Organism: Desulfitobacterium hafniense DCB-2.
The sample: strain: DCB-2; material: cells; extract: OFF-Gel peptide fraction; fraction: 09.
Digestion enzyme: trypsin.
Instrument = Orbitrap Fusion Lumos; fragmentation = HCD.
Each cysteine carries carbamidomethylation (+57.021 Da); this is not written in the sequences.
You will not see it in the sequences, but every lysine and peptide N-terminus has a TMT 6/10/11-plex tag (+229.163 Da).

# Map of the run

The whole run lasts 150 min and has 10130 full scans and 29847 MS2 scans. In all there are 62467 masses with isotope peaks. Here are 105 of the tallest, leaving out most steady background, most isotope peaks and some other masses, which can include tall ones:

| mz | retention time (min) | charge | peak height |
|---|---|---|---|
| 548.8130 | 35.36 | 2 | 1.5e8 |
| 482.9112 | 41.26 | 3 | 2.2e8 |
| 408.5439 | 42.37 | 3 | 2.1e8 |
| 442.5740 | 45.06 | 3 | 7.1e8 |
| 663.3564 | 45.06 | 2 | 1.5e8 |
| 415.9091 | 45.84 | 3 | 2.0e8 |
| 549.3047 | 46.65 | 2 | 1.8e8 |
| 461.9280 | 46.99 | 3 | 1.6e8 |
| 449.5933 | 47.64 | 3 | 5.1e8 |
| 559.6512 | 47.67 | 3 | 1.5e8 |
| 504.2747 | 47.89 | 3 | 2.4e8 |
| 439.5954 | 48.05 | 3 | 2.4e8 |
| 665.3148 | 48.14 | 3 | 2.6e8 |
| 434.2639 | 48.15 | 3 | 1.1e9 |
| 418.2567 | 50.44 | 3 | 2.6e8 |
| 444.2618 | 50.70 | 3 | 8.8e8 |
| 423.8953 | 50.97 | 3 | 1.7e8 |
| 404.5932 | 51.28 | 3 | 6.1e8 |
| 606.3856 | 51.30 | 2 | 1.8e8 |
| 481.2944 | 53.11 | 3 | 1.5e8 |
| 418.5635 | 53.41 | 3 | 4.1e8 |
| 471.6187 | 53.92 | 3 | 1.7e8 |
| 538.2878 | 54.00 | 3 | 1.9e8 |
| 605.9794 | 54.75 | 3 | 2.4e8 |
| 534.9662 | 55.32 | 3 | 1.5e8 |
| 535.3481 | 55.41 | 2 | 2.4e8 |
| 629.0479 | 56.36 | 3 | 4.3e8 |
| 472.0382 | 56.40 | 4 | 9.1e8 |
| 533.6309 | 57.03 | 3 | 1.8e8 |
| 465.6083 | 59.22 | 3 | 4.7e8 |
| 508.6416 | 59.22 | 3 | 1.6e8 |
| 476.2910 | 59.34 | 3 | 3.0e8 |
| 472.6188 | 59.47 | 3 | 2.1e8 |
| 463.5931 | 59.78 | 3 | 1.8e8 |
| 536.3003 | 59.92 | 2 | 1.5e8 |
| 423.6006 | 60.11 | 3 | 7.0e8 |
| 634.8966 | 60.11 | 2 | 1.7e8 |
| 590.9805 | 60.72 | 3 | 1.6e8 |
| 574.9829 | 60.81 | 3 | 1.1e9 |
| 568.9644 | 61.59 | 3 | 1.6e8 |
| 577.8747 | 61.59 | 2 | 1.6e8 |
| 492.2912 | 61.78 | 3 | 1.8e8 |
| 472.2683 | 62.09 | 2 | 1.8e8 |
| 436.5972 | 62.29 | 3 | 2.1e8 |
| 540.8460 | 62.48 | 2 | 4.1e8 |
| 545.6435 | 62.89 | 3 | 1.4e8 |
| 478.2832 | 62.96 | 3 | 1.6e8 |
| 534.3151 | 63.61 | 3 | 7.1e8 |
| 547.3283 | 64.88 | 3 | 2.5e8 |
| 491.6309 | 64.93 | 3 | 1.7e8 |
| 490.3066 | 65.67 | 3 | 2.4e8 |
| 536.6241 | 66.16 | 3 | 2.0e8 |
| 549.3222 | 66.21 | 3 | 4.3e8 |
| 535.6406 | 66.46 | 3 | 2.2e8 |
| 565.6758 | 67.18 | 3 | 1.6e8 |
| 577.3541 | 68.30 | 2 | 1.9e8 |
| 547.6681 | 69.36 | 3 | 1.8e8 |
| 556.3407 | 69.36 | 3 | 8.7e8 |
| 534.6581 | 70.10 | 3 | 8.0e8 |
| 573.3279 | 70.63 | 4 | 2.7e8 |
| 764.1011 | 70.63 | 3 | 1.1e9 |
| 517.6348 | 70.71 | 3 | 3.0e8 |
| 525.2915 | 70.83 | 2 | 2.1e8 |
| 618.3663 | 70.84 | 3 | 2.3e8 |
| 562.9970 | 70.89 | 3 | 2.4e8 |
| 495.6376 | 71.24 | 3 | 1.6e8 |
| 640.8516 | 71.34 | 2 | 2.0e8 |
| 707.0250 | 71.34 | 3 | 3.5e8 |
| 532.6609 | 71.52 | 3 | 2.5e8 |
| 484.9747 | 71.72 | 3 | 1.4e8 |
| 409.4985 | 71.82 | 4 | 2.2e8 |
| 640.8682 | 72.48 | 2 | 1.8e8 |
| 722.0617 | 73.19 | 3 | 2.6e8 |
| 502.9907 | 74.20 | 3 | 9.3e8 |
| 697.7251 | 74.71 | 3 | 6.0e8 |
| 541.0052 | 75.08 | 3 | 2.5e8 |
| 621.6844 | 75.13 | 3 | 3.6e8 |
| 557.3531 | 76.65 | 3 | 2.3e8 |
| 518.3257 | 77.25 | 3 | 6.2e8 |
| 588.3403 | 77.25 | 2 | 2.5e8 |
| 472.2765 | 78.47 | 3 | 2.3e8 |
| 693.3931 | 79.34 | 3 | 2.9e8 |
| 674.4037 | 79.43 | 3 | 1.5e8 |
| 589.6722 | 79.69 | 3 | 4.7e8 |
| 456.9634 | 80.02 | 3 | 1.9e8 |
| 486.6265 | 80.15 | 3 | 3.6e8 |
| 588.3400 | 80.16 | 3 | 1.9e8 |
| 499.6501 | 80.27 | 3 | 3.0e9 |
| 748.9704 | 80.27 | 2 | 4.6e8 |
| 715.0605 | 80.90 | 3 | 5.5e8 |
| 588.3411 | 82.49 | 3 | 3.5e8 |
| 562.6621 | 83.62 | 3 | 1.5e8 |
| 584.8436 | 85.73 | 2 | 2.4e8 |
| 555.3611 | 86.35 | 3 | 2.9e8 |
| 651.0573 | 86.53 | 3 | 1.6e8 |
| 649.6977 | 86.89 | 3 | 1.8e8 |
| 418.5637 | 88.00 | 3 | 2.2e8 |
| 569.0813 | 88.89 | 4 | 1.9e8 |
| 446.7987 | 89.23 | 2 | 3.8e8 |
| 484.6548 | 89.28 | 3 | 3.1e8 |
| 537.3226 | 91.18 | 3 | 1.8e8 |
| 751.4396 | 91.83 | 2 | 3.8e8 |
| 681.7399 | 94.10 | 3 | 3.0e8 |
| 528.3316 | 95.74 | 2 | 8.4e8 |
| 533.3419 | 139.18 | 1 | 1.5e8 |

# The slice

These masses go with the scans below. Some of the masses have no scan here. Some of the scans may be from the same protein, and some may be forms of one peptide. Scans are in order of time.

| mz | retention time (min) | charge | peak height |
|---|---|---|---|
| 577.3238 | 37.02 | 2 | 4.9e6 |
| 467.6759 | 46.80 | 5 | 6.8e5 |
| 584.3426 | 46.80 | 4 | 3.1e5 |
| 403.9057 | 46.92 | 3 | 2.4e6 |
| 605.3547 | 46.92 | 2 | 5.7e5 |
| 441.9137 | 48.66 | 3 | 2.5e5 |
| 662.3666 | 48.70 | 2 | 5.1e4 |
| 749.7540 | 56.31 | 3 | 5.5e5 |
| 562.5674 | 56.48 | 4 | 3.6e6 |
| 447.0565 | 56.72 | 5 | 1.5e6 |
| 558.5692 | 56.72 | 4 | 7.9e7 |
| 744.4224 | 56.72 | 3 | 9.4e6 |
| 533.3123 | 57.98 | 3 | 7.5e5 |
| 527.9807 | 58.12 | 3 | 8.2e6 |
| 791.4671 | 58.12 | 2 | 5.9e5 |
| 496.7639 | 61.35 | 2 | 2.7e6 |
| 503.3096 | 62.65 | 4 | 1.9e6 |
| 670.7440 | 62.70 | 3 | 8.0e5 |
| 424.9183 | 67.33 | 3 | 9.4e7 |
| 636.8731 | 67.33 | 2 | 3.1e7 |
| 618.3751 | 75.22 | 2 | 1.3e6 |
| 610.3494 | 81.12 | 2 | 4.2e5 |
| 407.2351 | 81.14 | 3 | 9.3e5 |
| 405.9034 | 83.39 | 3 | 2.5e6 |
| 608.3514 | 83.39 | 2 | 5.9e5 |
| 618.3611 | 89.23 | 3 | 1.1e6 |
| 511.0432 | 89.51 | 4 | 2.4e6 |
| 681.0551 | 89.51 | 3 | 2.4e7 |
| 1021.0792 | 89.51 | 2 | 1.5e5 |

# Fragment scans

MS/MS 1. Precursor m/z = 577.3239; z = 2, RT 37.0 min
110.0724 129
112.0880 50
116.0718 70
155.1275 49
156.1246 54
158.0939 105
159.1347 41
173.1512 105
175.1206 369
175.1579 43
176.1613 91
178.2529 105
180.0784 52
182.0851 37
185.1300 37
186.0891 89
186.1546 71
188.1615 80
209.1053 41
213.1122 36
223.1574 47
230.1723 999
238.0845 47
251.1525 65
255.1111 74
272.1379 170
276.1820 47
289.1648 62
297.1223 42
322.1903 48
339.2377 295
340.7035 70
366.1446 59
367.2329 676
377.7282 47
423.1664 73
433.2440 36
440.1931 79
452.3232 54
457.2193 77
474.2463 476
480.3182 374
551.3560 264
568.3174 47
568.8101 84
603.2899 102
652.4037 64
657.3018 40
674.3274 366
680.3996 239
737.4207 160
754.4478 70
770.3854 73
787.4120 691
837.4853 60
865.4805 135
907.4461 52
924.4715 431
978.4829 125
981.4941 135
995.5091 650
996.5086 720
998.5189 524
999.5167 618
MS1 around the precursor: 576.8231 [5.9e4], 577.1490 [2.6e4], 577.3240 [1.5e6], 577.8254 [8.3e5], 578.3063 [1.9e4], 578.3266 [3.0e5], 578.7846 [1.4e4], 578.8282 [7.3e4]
Proposed sequence: HLAEGQNR
Probability: 99%
Fragment ions: 230.1723 -> intact tag; 787.4120 -> y7; 367.2329 -> b1; 474.2463 -> y4; 480.3182 -> b2; 175.1206 -> y1; 674.3274 -> y6; 339.2377 -> a1; 551.3560 -> b3; 680.3996 -> b4; 272.1379 -> y2-NH3; 737.4207 -> b5; 865.4805 -> b6; 110.0724 -> imm H; 158.0939 -> y1-NH3; 603.2899 -> y5; 186.0891 -> int. GQ; 568.8101 -> precursor-NH3++; 457.2193 -> y4-NH3; 770.3854 -> y7-NH3; 340.7035 -> b4++; 652.4037 -> a4; 289.1648 -> y2; 837.4853 -> a6; 452.3232 -> a2; 112.0880 -> imm R-NH3; 568.3174 -> precursor-H2O++; 657.3018 -> y6-NH3; 185.1300 -> int. LA; 433.2440 -> b6++

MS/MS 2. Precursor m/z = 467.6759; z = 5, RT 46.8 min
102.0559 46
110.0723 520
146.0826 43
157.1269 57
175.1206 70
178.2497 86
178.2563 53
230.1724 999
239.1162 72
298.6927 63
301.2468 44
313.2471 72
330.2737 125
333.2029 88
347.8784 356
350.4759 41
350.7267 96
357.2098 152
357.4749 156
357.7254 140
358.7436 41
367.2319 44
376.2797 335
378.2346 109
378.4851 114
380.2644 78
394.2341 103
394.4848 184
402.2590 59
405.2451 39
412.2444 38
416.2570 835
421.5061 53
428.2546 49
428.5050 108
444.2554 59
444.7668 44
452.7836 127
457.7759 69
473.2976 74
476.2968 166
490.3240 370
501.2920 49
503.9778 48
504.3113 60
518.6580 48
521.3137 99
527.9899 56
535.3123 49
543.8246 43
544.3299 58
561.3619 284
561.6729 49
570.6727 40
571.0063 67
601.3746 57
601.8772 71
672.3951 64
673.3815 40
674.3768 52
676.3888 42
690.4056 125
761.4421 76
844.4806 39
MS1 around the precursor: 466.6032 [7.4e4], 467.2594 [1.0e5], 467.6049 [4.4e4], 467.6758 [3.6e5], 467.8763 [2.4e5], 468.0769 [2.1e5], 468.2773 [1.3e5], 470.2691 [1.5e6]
Proposed sequence: KEDTHKM(ox)AEANK
Probability: 99%
Fragment ions: 230.1724 -> intact tag; 416.2570 -> b3++; 110.0723 -> imm H; 490.3240 -> y2; 376.2797 -> y1; 561.3619 -> y3; 476.2968 -> b6+++; 357.2098 -> b5+++; 690.4056 -> y4; 761.4421 -> y5; 473.2976 -> y2-NH3; 239.1162 -> int. TH; 457.7759 -> b4-H2O++; 672.3951 -> y4-H2O; 544.3299 -> y3-NH3; 535.3123 -> b5++; 102.0559 -> imm E; 358.7436 -> b2++; 673.3815 -> y4-NH3; 844.4806 -> y6-CH4SO

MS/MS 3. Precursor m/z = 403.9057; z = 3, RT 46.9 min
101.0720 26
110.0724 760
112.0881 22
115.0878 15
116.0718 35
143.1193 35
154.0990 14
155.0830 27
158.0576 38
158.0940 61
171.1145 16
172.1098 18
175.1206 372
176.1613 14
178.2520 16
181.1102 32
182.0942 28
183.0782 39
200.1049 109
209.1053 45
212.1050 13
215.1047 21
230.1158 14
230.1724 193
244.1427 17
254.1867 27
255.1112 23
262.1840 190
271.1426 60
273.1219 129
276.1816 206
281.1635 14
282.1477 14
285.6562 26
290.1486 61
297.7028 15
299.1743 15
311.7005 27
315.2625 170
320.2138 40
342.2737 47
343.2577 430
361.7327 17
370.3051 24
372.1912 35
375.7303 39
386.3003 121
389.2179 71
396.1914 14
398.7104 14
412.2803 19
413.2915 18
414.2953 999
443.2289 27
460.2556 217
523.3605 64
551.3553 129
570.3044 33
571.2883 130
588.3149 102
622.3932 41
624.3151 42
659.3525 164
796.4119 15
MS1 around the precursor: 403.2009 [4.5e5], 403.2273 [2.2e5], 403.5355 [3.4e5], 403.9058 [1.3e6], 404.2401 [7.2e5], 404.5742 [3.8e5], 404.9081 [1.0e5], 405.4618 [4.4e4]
Proposed sequence: IAHAQAVDR
Probability: 99%
Fragment ions: 414.2953 -> b2; 110.0724 -> imm H; 343.2577 -> b1; 175.1206 -> y1; 460.2556 -> y4; 276.1816 -> b3++; 230.1724 -> intact tag; 315.2625 -> a1; 659.3525 -> y6; 571.2883 -> y5-NH3; 273.1219 -> y2-NH3; 551.3553 -> b3; 386.3003 -> a2; 200.1049 -> int. AQ; 588.3149 -> y5; 389.2179 -> y3; 523.3605 -> a3; 158.0940 -> y1-NH3; 290.1486 -> y2; 271.1426 -> int. AQA; 209.1053 -> int. AH; 622.3932 -> b4; 375.7303 -> b5++; 143.1193 -> int. AV-CO; 372.1912 -> y3-NH3; 570.3044 -> y5-H2O; 181.1102 -> int. AH-CO; 311.7005 -> b4++; 443.2289 -> y4-NH3; 101.0720 -> imm Q; 285.6562 -> y5-H2O++; 112.0881 -> imm R-NH3; 215.1047 -> int. VD; 172.1098 -> int. AQ-CO; 171.1145 -> int. AV; 299.1743 -> int. QAV; 796.4119 -> y7; 398.7104 -> y7++

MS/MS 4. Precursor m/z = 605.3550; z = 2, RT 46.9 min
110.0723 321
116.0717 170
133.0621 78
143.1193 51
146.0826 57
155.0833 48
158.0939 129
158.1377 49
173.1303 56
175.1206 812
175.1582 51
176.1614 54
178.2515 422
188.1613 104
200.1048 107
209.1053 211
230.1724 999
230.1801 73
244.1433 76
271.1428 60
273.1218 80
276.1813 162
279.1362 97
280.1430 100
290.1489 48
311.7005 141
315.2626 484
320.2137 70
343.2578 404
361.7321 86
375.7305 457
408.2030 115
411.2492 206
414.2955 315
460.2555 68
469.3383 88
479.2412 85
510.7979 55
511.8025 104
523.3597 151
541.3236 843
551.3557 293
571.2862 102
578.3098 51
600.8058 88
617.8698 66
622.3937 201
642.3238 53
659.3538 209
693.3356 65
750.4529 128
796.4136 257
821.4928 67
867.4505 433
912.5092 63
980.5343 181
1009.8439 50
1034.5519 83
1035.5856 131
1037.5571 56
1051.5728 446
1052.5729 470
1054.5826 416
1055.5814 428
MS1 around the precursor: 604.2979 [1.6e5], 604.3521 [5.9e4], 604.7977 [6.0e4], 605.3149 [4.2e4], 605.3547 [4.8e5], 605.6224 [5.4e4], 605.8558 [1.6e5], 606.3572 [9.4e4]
Same neutral mass as scan 3, in a different charge state and at about the same time. The peaks in common include scan 3's b4, b4++, b5++, y1, y2, y4, y6 and y7.
Proposed sequence: IAHAQAVDR
Probability: 99%
Fragment ions: 230.1724 -> intact tag; 175.1206 -> y1; 315.2626 -> a1; 375.7305 -> b5++; 867.4505 -> y8; 343.2578 -> b1; 110.0723 -> imm H; 414.2955 -> b2; 551.3557 -> b3; 796.4136 -> y7; 209.1053 -> int. AH; 659.3538 -> y6; 411.2492 -> b6++; 622.3937 -> b4; 523.3597 -> a3; 311.7005 -> b4++; 1035.5856 -> b8; 158.0939 -> y1-NH3; 750.4529 -> b5; 408.2030 -> int. AHAQ; 200.1048 -> int. AQ; 571.2862 -> y5-NH3; 280.1430 -> int. AHA; 273.1218 -> y2-NH3; 460.2555 -> y4; 821.4928 -> b6; 271.1428 -> int. AQA; 642.3238 -> y6-NH3; 290.1489 -> y2

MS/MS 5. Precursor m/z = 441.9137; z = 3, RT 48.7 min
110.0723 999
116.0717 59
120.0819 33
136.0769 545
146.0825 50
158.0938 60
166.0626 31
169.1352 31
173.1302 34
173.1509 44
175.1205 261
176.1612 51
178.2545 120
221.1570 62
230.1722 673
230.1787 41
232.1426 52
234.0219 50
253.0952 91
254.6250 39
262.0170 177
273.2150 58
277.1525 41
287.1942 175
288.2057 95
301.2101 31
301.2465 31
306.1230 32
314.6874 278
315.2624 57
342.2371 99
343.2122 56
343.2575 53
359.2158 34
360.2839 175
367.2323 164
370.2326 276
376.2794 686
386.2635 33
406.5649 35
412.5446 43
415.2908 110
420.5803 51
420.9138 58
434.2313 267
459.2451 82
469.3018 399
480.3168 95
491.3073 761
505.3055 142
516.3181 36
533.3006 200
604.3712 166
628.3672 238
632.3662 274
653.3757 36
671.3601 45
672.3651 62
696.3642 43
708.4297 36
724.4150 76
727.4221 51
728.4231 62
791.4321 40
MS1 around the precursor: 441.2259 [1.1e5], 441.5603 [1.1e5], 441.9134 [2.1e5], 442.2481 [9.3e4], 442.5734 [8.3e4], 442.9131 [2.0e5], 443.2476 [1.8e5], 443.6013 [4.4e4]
Proposed sequence: GM(ox)VYHDK
Probability: 99%
Fragment ions: 110.0723 -> imm H; 491.3073 -> y2; 376.2794 -> y1; 230.1722 -> intact tag; 136.0769 -> imm Y; 469.3018 -> b3-CH4SO; 314.6874 -> y3++; 370.2326 -> b2-CH4SO; 632.3662 -> b4-CH4SO; 434.2313 -> b2; 628.3672 -> y3; 533.3006 -> b3; 287.1942 -> b1; 505.3055 -> a3; 253.0952 -> int. HD; 420.9138 -> precursor-CH4SO+++ isotope; 420.5803 -> precursor-CH4SO+++; 696.3642 -> b4; 791.4321 -> y4

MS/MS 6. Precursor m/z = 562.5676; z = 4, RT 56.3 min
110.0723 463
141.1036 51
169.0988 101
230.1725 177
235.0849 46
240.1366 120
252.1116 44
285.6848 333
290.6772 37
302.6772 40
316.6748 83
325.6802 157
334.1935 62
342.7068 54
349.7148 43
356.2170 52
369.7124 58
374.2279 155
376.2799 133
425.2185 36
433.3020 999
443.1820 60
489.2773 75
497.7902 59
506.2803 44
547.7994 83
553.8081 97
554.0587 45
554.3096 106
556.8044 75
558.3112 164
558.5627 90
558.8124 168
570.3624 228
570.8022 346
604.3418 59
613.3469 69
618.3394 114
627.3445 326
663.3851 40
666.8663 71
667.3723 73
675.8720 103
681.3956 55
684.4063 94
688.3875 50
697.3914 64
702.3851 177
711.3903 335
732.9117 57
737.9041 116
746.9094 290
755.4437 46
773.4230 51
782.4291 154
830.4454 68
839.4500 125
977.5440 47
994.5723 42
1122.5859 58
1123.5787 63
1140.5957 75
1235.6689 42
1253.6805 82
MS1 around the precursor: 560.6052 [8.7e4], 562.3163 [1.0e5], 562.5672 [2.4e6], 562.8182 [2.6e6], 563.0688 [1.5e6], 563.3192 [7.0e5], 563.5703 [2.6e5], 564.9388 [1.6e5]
Proposed sequence: no reliable match

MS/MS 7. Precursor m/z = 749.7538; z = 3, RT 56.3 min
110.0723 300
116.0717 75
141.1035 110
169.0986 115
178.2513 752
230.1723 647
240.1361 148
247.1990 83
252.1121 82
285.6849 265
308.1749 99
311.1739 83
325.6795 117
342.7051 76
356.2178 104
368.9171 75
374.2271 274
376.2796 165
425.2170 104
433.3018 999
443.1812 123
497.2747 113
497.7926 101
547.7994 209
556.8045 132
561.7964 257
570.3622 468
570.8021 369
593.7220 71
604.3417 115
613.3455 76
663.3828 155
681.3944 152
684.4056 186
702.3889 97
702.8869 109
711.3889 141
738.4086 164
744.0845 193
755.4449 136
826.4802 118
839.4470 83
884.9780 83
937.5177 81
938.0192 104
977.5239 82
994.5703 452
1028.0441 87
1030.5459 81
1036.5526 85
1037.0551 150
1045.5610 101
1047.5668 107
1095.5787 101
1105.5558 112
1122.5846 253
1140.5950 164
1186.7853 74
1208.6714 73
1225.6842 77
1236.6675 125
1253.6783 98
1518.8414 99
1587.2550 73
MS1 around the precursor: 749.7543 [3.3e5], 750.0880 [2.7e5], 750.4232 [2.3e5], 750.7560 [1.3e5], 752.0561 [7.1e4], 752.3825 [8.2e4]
Proposed sequence: unassigned

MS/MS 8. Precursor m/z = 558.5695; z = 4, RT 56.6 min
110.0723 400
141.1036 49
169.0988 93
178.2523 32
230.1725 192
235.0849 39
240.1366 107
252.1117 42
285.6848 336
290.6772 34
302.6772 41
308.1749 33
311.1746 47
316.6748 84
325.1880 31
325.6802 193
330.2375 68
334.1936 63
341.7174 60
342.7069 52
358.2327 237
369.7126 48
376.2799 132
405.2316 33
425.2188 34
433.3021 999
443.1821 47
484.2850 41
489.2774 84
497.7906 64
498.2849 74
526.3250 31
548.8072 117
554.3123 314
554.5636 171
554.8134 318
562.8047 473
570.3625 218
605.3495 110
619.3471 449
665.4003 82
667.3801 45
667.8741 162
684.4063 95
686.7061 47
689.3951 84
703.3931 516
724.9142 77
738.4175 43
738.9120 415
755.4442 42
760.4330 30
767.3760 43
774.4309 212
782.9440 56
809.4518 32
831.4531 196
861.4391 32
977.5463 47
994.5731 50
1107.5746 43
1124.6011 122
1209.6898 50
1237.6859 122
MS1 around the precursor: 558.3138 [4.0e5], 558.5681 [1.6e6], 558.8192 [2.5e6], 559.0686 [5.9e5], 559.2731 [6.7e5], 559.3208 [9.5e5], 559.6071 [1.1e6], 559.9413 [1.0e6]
Proposed sequence: QPARPSEEIPAAANHGK
Probability: 99%
Fragment ions: 433.3021 -> y2; 703.3931 -> b11++; 562.8047 -> b8++; 619.3471 -> b9++; 738.9120 -> b12++; 110.0723 -> imm H; 285.6848 -> y3++; 554.8134 -> precursor-NH3++++ 2nd isotope; 554.3123 -> precursor-NH3++++; 358.2327 -> b1; 570.3625 -> y3; 774.4309 -> b13++; 831.4531 -> b14++; 230.1725 -> intact tag; 554.5636 -> precursor-NH3++++ isotope; 667.8741 -> b10++; 376.2799 -> y1; 1124.6011 -> b8; 1237.6859 -> b9; 240.1366 -> int. PAA; 684.4063 -> y4; 169.0988 -> int. PA; 489.2774 -> b7-H2O++; 665.4003 -> b4-NH3; 498.2849 -> b7++; 330.2375 -> a1; 497.7906 -> y8++; 334.1936 -> y4-NH3++; 341.7174 -> b4++; 342.7069 -> y4++; 994.5731 -> y8; 1209.6898 -> a9; 141.1036 -> int. PA-CO; 369.7126 -> y5-NH3++; 443.1821 -> int. PSEE; 977.5463 -> b7-H2O; 311.1746 -> int. PAAA; 667.3801 -> y4-NH3; 738.4175 -> y5-NH3; 1107.5746 -> b8-NH3; 252.1117 -> int. NH; 755.4442 -> y5; 425.2188 -> int. PAAAN; 405.2316 -> y6-NH3++; 809.4518 -> y6-NH3; 526.3250 -> b3

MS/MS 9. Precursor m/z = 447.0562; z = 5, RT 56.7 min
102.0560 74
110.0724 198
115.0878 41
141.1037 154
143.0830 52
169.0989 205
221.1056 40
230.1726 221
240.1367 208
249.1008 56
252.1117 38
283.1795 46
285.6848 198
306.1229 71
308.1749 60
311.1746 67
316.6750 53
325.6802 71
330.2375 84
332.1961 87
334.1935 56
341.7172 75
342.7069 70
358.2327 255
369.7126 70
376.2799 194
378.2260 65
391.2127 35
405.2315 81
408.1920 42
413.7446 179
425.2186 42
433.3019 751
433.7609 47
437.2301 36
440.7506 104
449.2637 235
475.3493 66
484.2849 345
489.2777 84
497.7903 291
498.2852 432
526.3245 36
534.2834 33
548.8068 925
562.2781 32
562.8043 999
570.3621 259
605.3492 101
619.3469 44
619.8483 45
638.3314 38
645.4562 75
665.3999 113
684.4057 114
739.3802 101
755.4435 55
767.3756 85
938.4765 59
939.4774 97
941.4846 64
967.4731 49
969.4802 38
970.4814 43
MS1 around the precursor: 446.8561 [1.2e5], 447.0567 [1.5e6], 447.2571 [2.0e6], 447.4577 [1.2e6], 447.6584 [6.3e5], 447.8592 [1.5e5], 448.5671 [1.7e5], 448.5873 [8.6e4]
Same neutral mass as scan 8, in a different charge state and at about the same time. Recurring here: scan 8's y1, y2, y3, y3++, y4, y4++, y5 and y8++.
Proposed sequence: QPARPSEEIPAAANHGK
Probability: 99%
Fragment ions: 562.8043 -> b8++; 433.3019 -> y2; 498.2852 -> b7++; 497.7903 -> y8++; 570.3621 -> y3; 358.2327 -> b1; 449.2637 -> y7++; 230.1726 -> intact tag; 240.1367 -> int. PAA; 169.0989 -> int. PA; 110.0724 -> imm H; 285.6848 -> y3++; 376.2799 -> y1; 413.7446 -> y6++; 141.1037 -> int. PA-CO; 684.4057 -> y4; 665.3999 -> b4-NH3; 440.7506 -> y7-NH3++; 332.1961 -> y8+++; 330.2375 -> a1; 489.2777 -> b7-H2O++; 405.2315 -> y6-NH3++; 341.7172 -> b4++; 102.0560 -> imm E; 342.7069 -> y4++; 369.7126 -> y5-NH3++; 311.1746 -> int. PAAA; 378.2260 -> y5++; 334.1935 -> y4-NH3++; 755.4435 -> y5; 143.0830 -> int. AA; 433.7609 -> b6++; 619.8483 -> b9++ isotope; 619.3469 -> b9++; 425.2186 -> int. PAAAN; 115.0878 -> int. AA-CO; 252.1117 -> int. NH; 638.3314 -> int. PARPSE; 526.3245 -> b3; 562.2781 -> int. PAAANH

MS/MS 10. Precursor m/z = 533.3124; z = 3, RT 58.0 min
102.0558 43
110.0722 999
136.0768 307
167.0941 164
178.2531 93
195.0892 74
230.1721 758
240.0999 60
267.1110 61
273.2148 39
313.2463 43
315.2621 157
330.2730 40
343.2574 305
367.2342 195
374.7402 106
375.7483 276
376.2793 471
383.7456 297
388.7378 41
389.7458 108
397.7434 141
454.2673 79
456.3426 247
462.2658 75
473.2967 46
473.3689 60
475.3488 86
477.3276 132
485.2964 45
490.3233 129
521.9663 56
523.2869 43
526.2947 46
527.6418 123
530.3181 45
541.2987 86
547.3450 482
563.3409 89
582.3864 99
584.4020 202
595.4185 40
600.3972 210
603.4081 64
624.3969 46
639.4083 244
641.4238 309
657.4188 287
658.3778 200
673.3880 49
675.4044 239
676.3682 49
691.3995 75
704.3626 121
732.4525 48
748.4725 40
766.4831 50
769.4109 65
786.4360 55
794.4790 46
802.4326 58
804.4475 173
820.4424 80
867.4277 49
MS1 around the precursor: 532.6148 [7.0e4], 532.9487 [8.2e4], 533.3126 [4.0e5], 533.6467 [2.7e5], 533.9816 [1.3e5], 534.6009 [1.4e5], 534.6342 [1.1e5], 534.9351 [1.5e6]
Proposed sequence: ILQGH(ox)EQGNK
Probability: 75%
Fragment ions: 110.0722 -> imm H; 230.1721 -> intact tag; 547.3450 -> y3; 376.2793 -> y1; 641.4238 -> b4; 343.2574 -> b1; 456.3426 -> b2; 675.4044 -> y4; 584.4020 -> b3; 658.3778 -> y4-NH3; 804.4475 -> y5; 315.2621 -> a1; 397.7434 -> b5++; 490.3233 -> y2; 527.6418 -> precursor-NH3+++; 462.2658 -> b6++; 786.4360 -> y5-H2O; 766.4831 -> a5; 624.3969 -> b4-NH3; 473.2967 -> y2-NH3; 794.4790 -> b5; 526.2947 -> b7++; 530.3181 -> y3-NH3; 102.0558 -> imm E; 388.7378 -> b5-H2O++

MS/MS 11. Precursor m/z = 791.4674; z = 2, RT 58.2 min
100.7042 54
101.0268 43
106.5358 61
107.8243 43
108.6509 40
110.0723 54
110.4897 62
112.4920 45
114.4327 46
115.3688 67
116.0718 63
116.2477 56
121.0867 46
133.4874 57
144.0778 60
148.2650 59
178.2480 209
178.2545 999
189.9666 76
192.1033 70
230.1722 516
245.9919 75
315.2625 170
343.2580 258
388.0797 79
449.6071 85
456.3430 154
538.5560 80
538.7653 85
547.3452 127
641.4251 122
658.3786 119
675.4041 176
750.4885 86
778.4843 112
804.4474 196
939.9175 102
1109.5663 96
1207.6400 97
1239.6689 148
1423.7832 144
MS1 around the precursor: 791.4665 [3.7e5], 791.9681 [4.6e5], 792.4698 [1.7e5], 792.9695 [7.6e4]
Proposed sequence: ILQGHEQGNK
Probability: 99%
Fragment ions: 230.1722 -> intact tag; 343.2580 -> b1; 804.4474 -> y5; 675.4041 -> y4; 315.2625 -> a1; 456.3430 -> b2; 1239.6689 -> y9; 547.3452 -> y3; 641.4251 -> b4; 658.3786 -> y4-NH3; 778.4843 -> b5; 1109.5663 -> y8-NH3; 750.4885 -> a5; 110.0723 -> imm H

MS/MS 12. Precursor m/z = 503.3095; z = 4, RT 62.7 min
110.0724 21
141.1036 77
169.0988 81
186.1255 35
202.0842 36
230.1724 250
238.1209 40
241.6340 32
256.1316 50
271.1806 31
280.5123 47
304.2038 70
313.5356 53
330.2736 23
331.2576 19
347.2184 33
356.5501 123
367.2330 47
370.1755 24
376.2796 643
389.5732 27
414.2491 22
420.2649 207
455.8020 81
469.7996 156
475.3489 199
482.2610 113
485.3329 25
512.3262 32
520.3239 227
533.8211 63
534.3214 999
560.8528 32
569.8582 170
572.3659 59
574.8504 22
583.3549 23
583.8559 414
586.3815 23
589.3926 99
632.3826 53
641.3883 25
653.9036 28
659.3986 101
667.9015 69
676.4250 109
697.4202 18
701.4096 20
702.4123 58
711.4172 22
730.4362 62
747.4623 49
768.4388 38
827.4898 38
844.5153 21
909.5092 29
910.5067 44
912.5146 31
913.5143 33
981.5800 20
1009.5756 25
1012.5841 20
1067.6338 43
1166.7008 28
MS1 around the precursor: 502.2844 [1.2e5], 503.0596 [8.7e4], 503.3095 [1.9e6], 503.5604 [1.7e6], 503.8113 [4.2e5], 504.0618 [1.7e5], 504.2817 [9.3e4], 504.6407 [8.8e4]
Proposed sequence: HDKVEVPASNVK
Probability: 99%
Fragment ions: 534.3214 -> b5++; 376.2796 -> y1; 583.8559 -> b6++; 230.1724 -> intact tag; 420.2649 -> b3++; 475.3489 -> y2; 469.7996 -> b4++; 356.5501 -> b5+++; 482.2610 -> b2; 676.4250 -> y4; 659.3986 -> y4-NH3; 589.3926 -> y3; 169.0988 -> int. PA; 141.1036 -> int. PA-CO; 667.9015 -> b8++; 730.4362 -> y5-NH3; 572.3659 -> y3-NH3; 702.4123 -> b9-H2O++; 632.3826 -> b7++; 313.5356 -> b4+++; 256.1316 -> int. PAS; 747.4623 -> y5; 280.5123 -> b3+++; 367.2330 -> b1; 1067.6338 -> b5; 238.1209 -> int. PAS-H2O; 827.4898 -> y6-NH3; 768.4388 -> b10++; 202.0842 -> int. SN; 241.6340 -> b2++; 1166.7008 -> b6; 389.5732 -> b6+++; 370.1755 -> int. PASN; 586.3815 -> int. KVE; 414.2491 -> y6-NH3++; 711.4172 -> b9++; 574.8504 -> b6-H2O++; 110.0724 -> imm H; 844.5153 -> y6; 701.4096 -> int. DKVE

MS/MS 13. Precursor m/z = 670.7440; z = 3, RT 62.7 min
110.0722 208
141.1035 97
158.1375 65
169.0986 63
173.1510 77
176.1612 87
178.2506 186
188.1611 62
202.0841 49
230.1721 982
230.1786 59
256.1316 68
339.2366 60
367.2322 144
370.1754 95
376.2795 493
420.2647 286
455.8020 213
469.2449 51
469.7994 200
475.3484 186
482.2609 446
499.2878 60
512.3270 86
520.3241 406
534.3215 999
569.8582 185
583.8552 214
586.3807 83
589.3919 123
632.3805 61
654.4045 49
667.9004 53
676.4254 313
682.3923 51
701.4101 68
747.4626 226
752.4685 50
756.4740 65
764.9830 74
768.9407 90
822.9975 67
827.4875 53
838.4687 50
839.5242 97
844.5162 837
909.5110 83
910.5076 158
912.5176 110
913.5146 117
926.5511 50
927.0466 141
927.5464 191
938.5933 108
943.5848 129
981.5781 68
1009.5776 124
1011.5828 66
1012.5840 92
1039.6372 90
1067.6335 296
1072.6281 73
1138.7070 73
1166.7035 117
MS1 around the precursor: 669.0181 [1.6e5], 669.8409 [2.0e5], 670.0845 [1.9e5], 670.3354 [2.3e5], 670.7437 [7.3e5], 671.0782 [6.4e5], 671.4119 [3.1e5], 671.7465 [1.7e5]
Same neutral mass as scan 12, in a different charge state and at about the same time. Recurring here: that scan's b7++, b8++, y1, y2, y3, y4, y5 and y6.
Proposed sequence: HDKVEVPASNVK
Probability: 99%
Fragment ions: 534.3215 -> b5++; 230.1721 -> intact tag; 844.5162 -> y6; 376.2795 -> y1; 482.2609 -> b2; 676.4254 -> y4; 1067.6335 -> b5; 420.2647 -> b3++; 747.4626 -> y5; 583.8552 -> b6++; 110.0722 -> imm H; 469.7994 -> b4++; 475.3484 -> y2; 367.2322 -> b1; 943.5848 -> y7; 589.3919 -> y3; 1166.7035 -> b6; 938.5933 -> b4; 141.1035 -> int. PA-CO; 839.5242 -> b3; 370.1754 -> int. PASN; 1039.6372 -> a5; 586.3807 -> int. KVE; 764.9830 -> y10++; 1072.6281 -> y8; 1138.7070 -> a6; 701.4101 -> int. DKVE; 256.1316 -> int. PAS; 756.4740 -> y10-NH3++; 169.0986 -> int. PA; 632.3805 -> b7++; 339.2366 -> a1; 827.4875 -> y6-NH3; 667.9004 -> b8++; 469.2449 -> int. PASNV; 926.5511 -> y7-NH3; 202.0841 -> int. SN

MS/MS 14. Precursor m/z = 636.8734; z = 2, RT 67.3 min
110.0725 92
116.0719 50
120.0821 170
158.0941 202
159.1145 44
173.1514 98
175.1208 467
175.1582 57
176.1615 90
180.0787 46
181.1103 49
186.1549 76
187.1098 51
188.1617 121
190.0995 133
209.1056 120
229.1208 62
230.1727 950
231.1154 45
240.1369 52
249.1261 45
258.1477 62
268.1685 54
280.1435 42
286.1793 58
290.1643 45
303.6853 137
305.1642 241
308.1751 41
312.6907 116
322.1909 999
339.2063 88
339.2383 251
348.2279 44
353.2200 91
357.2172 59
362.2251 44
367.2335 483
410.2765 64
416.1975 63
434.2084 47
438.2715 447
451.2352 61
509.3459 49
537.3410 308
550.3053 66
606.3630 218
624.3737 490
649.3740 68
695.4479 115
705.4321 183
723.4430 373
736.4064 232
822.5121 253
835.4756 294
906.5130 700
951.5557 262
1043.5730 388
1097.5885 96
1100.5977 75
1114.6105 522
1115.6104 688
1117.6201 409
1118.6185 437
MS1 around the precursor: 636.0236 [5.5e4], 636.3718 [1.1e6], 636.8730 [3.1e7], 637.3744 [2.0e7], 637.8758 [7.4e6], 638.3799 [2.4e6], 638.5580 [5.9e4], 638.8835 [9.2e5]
Proposed sequence: HAVSVVEFR
Probability: 99%
Fragment ions: 322.1909 -> y2; 230.1727 -> intact tag; 906.5130 -> y8; 624.3737 -> b4; 367.2335 -> b1; 175.1208 -> y1; 438.2715 -> b2; 723.4430 -> b5; 537.3410 -> b3; 835.4756 -> y7; 951.5557 -> b7; 822.5121 -> b6; 339.2383 -> a1; 305.1642 -> y2-NH3; 736.4064 -> y6; 606.3630 -> b4-H2O; 158.0941 -> y1-NH3; 705.4321 -> b5-H2O; 120.0821 -> imm F; 303.6853 -> b4-H2O++; 312.6907 -> b4++; 695.4479 -> a5; 110.0725 -> imm H; 353.2200 -> b5-H2O++; 649.3740 -> y5; 550.3053 -> y4; 410.2765 -> a2; 229.1208 -> int. VE; 258.1477 -> int. AVS; 451.2352 -> y3; 357.2172 -> int. AVSV; 286.1793 -> int. VSV; 268.1685 -> int. VSV-H2O; 240.1369 -> int. AVS-H2O; 187.1098 -> int. VS; 509.3459 -> a3; 434.2084 -> y3-NH3; 362.2251 -> b5++; 159.1145 -> int. VS-CO

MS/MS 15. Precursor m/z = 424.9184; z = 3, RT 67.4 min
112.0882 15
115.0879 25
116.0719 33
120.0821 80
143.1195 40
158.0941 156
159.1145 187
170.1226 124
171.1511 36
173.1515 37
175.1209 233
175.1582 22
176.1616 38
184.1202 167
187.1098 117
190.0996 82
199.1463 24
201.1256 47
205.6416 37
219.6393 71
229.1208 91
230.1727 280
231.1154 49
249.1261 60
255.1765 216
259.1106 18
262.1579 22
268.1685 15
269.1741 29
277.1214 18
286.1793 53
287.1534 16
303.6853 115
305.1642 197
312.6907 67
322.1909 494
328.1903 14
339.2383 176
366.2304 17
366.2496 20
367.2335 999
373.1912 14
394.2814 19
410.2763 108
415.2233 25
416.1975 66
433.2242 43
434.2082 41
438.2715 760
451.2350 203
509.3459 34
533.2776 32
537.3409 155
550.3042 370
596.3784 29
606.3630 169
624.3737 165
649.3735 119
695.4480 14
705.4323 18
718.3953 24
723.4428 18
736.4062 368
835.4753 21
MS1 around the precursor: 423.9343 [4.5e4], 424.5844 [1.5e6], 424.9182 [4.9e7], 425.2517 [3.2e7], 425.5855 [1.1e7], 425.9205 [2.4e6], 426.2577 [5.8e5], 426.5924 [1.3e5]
Same neutral mass as scan 14, at another charge and at about the same time. The peaks in common include scan 14's b5, y1, y2, y3, y4, y5, y6 and y7.
Proposed sequence: HAVSVVEFR
Probability: 99%
Fragment ions: 367.2335 -> b1; 438.2715 -> b2; 322.1909 -> y2; 550.3042 -> y4; 736.4062 -> y6; 230.1727 -> intact tag; 175.1209 -> y1; 451.2350 -> y3; 305.1642 -> y2-NH3; 159.1145 -> int. VS-CO; 339.2383 -> a1; 606.3630 -> b4-H2O; 184.1202 -> b1++; 624.3737 -> b4; 158.0941 -> y1-NH3; 537.3409 -> b3; 649.3735 -> y5; 187.1098 -> int. VS; 303.6853 -> b4-H2O++; 410.2763 -> a2; 229.1208 -> int. VE; 120.0821 -> imm F; 219.6393 -> b2++; 312.6907 -> b4++; 249.1261 -> int. EF-CO; 286.1793 -> int. VSV; 201.1256 -> int. VE-CO; 433.2242 -> y3-H2O; 434.2082 -> y3-NH3; 171.1511 -> int. VV-CO; 509.3459 -> a3; 533.2776 -> y4-NH3; 596.3784 -> a4; 269.1741 -> b3++; 415.2233 -> int. SVVE; 199.1463 -> int. VV; 718.3953 -> y6-H2O; 835.4753 -> y7; 259.1106 -> int. EF-H2O; 277.1214 -> int. EF; 705.4323 -> b5-H2O; 723.4428 -> b5; 268.1685 -> int. VSV-H2O; 112.0882 -> imm R-NH3; 328.1903 -> int. VVE; 695.4480 -> a5

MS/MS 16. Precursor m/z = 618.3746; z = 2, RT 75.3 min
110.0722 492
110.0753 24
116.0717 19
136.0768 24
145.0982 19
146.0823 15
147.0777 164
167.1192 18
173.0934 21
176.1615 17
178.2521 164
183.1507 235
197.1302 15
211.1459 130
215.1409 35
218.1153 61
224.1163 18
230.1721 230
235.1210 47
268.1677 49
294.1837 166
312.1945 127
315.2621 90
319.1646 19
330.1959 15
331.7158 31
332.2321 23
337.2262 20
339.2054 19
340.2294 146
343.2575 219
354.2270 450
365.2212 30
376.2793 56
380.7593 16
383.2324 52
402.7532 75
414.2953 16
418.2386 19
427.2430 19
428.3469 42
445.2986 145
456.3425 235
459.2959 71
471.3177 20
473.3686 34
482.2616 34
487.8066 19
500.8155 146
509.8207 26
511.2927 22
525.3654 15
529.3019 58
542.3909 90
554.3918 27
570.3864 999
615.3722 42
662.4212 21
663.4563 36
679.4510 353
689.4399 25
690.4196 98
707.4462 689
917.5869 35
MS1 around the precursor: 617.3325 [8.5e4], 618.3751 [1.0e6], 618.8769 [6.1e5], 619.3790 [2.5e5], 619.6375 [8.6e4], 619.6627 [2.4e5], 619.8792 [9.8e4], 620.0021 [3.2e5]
Proposed sequence: LINHPLTAQ
Probability: 99%
Fragment ions: 570.3864 -> b3; 707.4462 -> b4; 110.0722 -> imm H; 354.2270 -> b4++; 679.4510 -> a4; 183.1507 -> int. PL-CO; 456.3425 -> b2; 230.1721 -> intact tag; 343.2575 -> b1; 294.1837 -> int. PLT-H2O; 147.0777 -> y1; 500.8155 -> b7-H2O++; 211.1459 -> int. PL; 312.1945 -> int. PLT; 690.4196 -> b4-NH3; 315.2621 -> a1; 542.3909 -> a3; 402.7532 -> b5++; 459.2959 -> b6++; 218.1153 -> y2; 529.3019 -> y5; 383.2324 -> int. PLTA; 235.1210 -> int. HP; 428.3469 -> a2; 215.1409 -> int. LT; 917.5869 -> b6; 509.8207 -> b7++; 689.4399 -> b4-H2O; 511.2927 -> y5-H2O; 173.0934 -> int. TA; 319.1646 -> y3; 145.0982 -> int. TA-CO; 197.1302 -> int. LT-H2O

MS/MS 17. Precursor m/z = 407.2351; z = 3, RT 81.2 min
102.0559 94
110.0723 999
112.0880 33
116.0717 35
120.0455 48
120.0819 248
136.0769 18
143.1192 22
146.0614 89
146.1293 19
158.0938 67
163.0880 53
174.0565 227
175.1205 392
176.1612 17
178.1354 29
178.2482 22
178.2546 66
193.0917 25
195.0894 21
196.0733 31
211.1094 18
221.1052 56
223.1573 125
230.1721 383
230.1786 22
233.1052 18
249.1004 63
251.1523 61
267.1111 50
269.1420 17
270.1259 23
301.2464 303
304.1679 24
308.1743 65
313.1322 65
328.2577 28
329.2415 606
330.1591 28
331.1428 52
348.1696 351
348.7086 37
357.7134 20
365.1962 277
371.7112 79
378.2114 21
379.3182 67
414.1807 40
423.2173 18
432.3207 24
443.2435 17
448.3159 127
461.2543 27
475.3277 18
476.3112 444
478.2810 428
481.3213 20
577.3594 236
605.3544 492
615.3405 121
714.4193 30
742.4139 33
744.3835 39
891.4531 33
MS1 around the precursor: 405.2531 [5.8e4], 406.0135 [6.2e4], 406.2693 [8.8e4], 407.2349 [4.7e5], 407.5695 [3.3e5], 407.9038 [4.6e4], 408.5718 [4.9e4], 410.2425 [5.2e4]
Proposed sequence: VFEHIW(kyn)R
Probability: 90%
Fragment ions: 110.0723 -> imm H; 329.2415 -> b1; 605.3544 -> b3; 476.3112 -> b2; 478.2810 -> y3; 175.1205 -> y1; 230.1721 -> intact tag; 348.1696 -> y2-NH3; 301.2464 -> a1; 365.1962 -> y2; 120.0819 -> imm F; 577.3594 -> a3; 448.3159 -> a2; 223.1573 -> int. HI-CO; 615.3405 -> y4; 102.0559 -> imm E; 371.7112 -> b4++; 158.0938 -> y1-NH3; 308.1743 -> y4++; 249.1004 -> int. EH-H2O; 251.1523 -> int. HI; 267.1111 -> int. EH; 414.1807 -> int. FEH; 744.3835 -> y5; 891.4531 -> y6; 742.4139 -> b4; 112.0880 -> imm R-NH3; 714.4193 -> a4; 461.2543 -> y3-NH3; 304.1679 -> int. IW(kyn)

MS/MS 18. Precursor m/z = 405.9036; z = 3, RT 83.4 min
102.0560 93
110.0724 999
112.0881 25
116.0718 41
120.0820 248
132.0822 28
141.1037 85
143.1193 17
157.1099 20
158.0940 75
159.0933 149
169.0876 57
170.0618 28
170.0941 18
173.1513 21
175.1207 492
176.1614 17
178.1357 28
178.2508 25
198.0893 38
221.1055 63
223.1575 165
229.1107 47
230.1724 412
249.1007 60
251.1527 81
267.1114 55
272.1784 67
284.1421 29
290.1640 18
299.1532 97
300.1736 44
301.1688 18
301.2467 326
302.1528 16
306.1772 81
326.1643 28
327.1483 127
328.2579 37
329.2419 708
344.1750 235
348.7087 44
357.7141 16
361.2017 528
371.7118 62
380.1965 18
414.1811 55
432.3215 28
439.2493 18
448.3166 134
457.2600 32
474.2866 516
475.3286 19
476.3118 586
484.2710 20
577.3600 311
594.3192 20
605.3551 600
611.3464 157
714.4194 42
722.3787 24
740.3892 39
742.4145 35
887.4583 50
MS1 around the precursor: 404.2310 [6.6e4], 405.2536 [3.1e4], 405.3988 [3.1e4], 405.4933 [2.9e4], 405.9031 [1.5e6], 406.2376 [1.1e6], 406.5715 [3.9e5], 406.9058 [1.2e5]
Compared with scan 17, this peptide measures about 3.99 Da lighter. The peaks in common include scan 17's b1, b2, b3, b4, b4++ and y1. Moved by the same mass, divided by the ion's charge: scan 17's y2 to 361.2017, y3 to 474.2866, y4 to 611.3464, y4++ to 306.1772, y5 to 740.3892.
Proposed sequence: VFEHIWR
Probability: 99%
Fragment ions: 110.0724 -> imm H; 329.2419 -> b1; 605.3551 -> b3; 476.3118 -> b2; 361.2017 -> y2; 474.2866 -> y3; 175.1207 -> y1; 230.1724 -> intact tag; 301.2467 -> a1; 577.3600 -> a3; 120.0820 -> imm F; 344.1750 -> y2-NH3; 223.1575 -> int. HI-CO; 611.3464 -> y4; 159.0933 -> imm W; 448.3166 -> a2; 102.0560 -> imm E; 251.1527 -> int. HI; 306.1772 -> y4++; 158.0940 -> y1-NH3; 272.1784 -> int. IW-CO; 371.7118 -> b4++; 249.1007 -> int. EH-H2O; 267.1114 -> int. EH; 414.1811 -> int. FEH; 887.4583 -> y6; 300.1736 -> int. IW; 714.4194 -> a4; 740.3892 -> y5; 742.4145 -> b4; 457.2600 -> y3-NH3; 112.0881 -> imm R-NH3; 722.3787 -> y5-H2O; 594.3192 -> y4-NH3; 157.1099 -> y1-H2O; 380.1965 -> int. EHI

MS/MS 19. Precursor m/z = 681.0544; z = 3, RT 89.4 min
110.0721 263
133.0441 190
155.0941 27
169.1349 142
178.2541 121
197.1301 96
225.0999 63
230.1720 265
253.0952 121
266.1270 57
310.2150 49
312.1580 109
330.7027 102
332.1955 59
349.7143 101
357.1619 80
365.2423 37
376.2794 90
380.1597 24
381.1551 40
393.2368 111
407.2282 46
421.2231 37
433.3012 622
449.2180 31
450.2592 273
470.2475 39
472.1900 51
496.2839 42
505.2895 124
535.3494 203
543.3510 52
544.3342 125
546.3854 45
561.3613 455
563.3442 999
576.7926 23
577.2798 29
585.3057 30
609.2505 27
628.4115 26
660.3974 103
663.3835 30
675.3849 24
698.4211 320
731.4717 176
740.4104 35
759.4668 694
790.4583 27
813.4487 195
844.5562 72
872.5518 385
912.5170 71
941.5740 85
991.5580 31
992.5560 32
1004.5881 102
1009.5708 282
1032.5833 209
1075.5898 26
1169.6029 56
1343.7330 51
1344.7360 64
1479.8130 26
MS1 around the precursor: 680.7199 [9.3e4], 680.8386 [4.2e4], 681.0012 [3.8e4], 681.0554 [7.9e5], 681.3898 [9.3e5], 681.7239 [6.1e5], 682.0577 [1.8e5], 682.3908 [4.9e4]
Proposed sequence: YGLPVLCPVDHQGK
Probability: 99%
Fragment ions: 563.3442 -> b3; 759.4668 -> b5; 433.3012 -> y2; 561.3613 -> y3; 872.5518 -> b6; 698.4211 -> y4; 1009.5708 -> y7; 450.2592 -> b2; 230.1720 -> intact tag; 110.0721 -> imm H; 1032.5833 -> b7; 535.3494 -> a3; 813.4487 -> y5; 133.0441 -> imm C(cam); 731.4717 -> a5; 169.1349 -> int. PV-CO; 544.3342 -> y3-NH3; 505.2895 -> y7++; 253.0952 -> int. DH; 393.2368 -> b1; 312.1580 -> int. PVD; 660.3974 -> b4; 1004.5881 -> a7; 349.7143 -> y4++; 197.1301 -> int. PV; 376.2794 -> y1; 357.1619 -> int. CPV; 844.5562 -> a6; 912.5170 -> y6; 1344.7360 -> b10 isotope; 225.0999 -> int. DH-CO; 266.1270 -> int. HQ; 1169.6029 -> y8; 543.3510 -> y3-H2O; 1343.7330 -> b10; 472.1900 -> int. CPVD; 310.2150 -> int. LPV; 407.2282 -> y5++; 496.2839 -> y7-H2O++; 381.1551 -> int. DHQ; 470.2475 -> int. PVLC; 365.2423 -> a1; 992.5560 -> y7-H2O isotope; 449.2180 -> int. PVDH; 991.5580 -> y7-H2O; 585.3057 -> y8++; 577.2798 -> int. PVDHQ; 675.3849 -> precursor-NH3+++; 576.7926 -> y8-NH3++

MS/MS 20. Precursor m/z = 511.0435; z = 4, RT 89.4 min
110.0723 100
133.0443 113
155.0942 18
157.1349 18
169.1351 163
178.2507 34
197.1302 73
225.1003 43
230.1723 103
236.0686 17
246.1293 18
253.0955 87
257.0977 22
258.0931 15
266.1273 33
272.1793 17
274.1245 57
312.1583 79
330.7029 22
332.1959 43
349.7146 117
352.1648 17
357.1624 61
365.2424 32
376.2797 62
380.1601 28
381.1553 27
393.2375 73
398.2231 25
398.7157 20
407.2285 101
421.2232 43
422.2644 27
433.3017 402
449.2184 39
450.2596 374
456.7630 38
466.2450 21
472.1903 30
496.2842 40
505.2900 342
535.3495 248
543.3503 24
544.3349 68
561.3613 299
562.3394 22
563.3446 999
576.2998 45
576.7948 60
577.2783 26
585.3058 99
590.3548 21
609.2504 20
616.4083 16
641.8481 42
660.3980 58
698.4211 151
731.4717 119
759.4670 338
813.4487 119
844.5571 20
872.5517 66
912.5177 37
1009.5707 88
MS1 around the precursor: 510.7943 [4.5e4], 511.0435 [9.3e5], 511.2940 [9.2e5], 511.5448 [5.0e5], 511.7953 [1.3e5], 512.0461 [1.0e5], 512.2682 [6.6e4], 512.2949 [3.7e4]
The same neutral mass as scan 19, in a different charge state and at about the same time. Shared peaks include that scan's y4, y4++, y5, y5++, y6, y7, y7++ and y8++.
Proposed sequence: YGLPVLCPVDHQGK
Probability: 99%
Fragment ions: 563.3446 -> b3; 433.3017 -> y2; 450.2596 -> b2; 505.2900 -> y7++; 759.4670 -> b5; 561.3613 -> y3; 535.3495 -> a3; 169.1351 -> int. PV-CO; 698.4211 -> y4; 731.4717 -> a5; 813.4487 -> y5; 349.7146 -> y4++; 133.0443 -> imm C(cam); 230.1723 -> intact tag; 407.2285 -> y5++; 110.0723 -> imm H; 585.3058 -> y8++; 1009.5707 -> y7; 253.0955 -> int. DH; 312.1583 -> int. PVD; 197.1302 -> int. PV; 393.2375 -> b1; 544.3349 -> y3-NH3; 872.5517 -> b6; 376.2797 -> y1; 357.1624 -> int. CPV; 576.7948 -> y8-NH3++; 660.3980 -> b4; 274.1245 -> int. LC; 576.2998 -> y8-H2O++; 225.1003 -> int. DH-CO; 641.8481 -> y9++; 496.2842 -> y7-H2O++; 449.2184 -> int. PVDH; 456.7630 -> y6++; 912.5177 -> y6; 266.1273 -> int. HQ; 365.2424 -> a1; 472.1903 -> int. CPVD; 422.2644 -> a2; 381.1553 -> int. DHQ; 577.2783 -> int. PVDHQ; 398.2231 -> y5-H2O++; 543.3503 -> y3-H2O; 844.5571 -> a6; 398.7157 -> y5-NH3++; 246.1293 -> int. LC-CO; 352.1648 -> int. VDH; 258.0931 -> int. CP

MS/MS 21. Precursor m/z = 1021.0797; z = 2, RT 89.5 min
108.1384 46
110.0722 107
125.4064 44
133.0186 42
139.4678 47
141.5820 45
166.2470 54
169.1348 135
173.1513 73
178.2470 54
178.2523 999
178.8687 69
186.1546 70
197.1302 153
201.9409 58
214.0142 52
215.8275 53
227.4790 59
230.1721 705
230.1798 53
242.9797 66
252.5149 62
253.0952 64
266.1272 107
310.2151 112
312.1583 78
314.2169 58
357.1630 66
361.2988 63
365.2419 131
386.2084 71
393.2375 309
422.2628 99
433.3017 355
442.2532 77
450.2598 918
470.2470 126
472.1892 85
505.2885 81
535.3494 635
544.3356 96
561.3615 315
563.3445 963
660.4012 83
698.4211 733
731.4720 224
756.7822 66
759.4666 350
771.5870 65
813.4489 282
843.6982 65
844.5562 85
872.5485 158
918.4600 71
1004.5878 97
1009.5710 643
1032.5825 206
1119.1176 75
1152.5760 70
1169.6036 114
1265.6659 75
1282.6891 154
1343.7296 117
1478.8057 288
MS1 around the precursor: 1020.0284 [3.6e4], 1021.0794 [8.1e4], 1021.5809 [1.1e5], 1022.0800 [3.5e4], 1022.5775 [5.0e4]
Same neutral mass as scan 20, at another charge and at about the same time. Recurring here: scan 20's b5, b6, y2, y3, y4, y5, y7 and y7++.
Proposed sequence: YGLPVLCPVDHQGK
Probability: 99%
Fragment ions: 563.3445 -> b3; 450.2598 -> b2; 698.4211 -> y4; 230.1721 -> intact tag; 1009.5710 -> y7; 535.3494 -> a3; 433.3017 -> y2; 759.4666 -> b5; 561.3615 -> y3; 393.2375 -> b1; 1478.8057 -> y11; 813.4489 -> y5; 731.4720 -> a5; 1032.5825 -> b7; 872.5485 -> b6; 1282.6891 -> y9; 197.1302 -> int. PV; 169.1348 -> int. PV-CO; 365.2419 -> a1; 470.2470 -> int. PVLC; 1343.7296 -> b10; 1169.6036 -> y8; 310.2151 -> int. LPV; 266.1272 -> int. HQ; 110.0722 -> imm H; 422.2628 -> a2; 1004.5878 -> a7; 544.3356 -> y3-NH3; 472.1892 -> int. CPVD; 844.5562 -> a6; 660.4012 -> b4; 505.2885 -> y7++; 312.1583 -> int. PVD; 1265.6659 -> y9-NH3; 1152.5760 -> y8-NH3; 357.1630 -> int. CPV; 253.0952 -> int. DH

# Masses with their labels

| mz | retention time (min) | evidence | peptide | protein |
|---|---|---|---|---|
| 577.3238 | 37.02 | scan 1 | HLAEGQNR | GTP-binding protein (B8FTL3) |
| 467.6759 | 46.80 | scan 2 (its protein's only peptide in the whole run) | KEDTHKM(ox)AEANK | rpsG (rests on one peptide) |
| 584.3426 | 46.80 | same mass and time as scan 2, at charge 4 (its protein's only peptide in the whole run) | KEDTHKM(ox)AEANK | rpsG (rests on one peptide) |
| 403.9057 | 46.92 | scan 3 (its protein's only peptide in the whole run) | IAHAQAVDR | Uroporphyrinogen-III decarboxylase-like protein (B8FS23) (rests on one peptide) |
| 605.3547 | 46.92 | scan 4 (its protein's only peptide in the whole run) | IAHAQAVDR | Uroporphyrinogen-III decarboxylase-like protein (B8FS23) (rests on one peptide) |
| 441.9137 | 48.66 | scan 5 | GM(ox)VYHDK | rpsH |
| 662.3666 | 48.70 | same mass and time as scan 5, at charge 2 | GM(ox)VYHDK | rpsH |
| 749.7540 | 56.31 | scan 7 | not assigned | - |
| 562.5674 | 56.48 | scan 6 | not assigned | - |
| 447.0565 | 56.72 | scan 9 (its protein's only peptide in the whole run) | QPARPSEEIPAAANHGK | Polymer-forming cytoskeletal protein (B8FVN9) (rests on one peptide) |
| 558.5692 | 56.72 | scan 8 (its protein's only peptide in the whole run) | QPARPSEEIPAAANHGK | Polymer-forming cytoskeletal protein (B8FVN9) (rests on one peptide) |
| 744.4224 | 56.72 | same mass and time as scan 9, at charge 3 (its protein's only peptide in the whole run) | QPARPSEEIPAAANHGK | Polymer-forming cytoskeletal protein (B8FVN9) (rests on one peptide) |
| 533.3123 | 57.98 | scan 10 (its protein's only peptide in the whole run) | ILQGH(ox)EQGNK (uncertain) | Ferredoxin (B8G1A7), if the peptide is right (rests on one peptide) |
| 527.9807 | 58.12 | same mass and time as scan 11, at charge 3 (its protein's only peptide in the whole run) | ILQGHEQGNK | Ferredoxin (B8G1A7) (rests on one peptide) |
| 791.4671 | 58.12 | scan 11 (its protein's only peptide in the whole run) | ILQGHEQGNK | Ferredoxin (B8G1A7) (rests on one peptide) |
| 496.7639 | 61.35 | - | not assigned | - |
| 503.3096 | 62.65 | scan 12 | HDKVEVPASNVK | rpsH |
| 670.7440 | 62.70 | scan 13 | HDKVEVPASNVK | rpsH |
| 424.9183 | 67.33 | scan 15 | HAVSVVEFR | ileS |
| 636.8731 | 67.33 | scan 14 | HAVSVVEFR | ileS |
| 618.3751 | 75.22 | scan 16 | LINHPLTAQ | ileS |
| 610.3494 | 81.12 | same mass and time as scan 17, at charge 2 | VFEHIW(kyn)R | GTP-binding protein (B8FTL3) |
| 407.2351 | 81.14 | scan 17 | VFEHIW(kyn)R | GTP-binding protein (B8FTL3) |
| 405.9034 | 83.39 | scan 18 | VFEHIWR | GTP-binding protein (B8FTL3) |
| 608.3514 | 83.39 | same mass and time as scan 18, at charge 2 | VFEHIWR | GTP-binding protein (B8FTL3) |
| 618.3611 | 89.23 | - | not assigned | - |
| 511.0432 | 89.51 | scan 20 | YGLPVLCPVDHQGK | ileS |
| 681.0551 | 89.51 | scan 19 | YGLPVLCPVDHQGK | ileS |
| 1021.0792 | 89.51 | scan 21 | YGLPVLCPVDHQGK | ileS |

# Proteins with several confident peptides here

- Scans 1, 17 and 18: 2 peptides of GTP-binding protein (Dhaf_4096, B8FTL3). These scans cover residues 38-45 and 168-174 of its 408 residues.
- Scans 5, 12 and 13: 2 peptides of Small ribosomal subunit protein uS8 (rpsH, B8G1Y0). These scans cover residues 18-33 of its 132 residues.
- Scans 14, 15, 16, 19, 20 and 21: 3 peptides of Isoleucine--tRNA ligase (ileS, B8FT35). These scans cover residues 114-122, 340-353 and 822-830 of its 922 residues.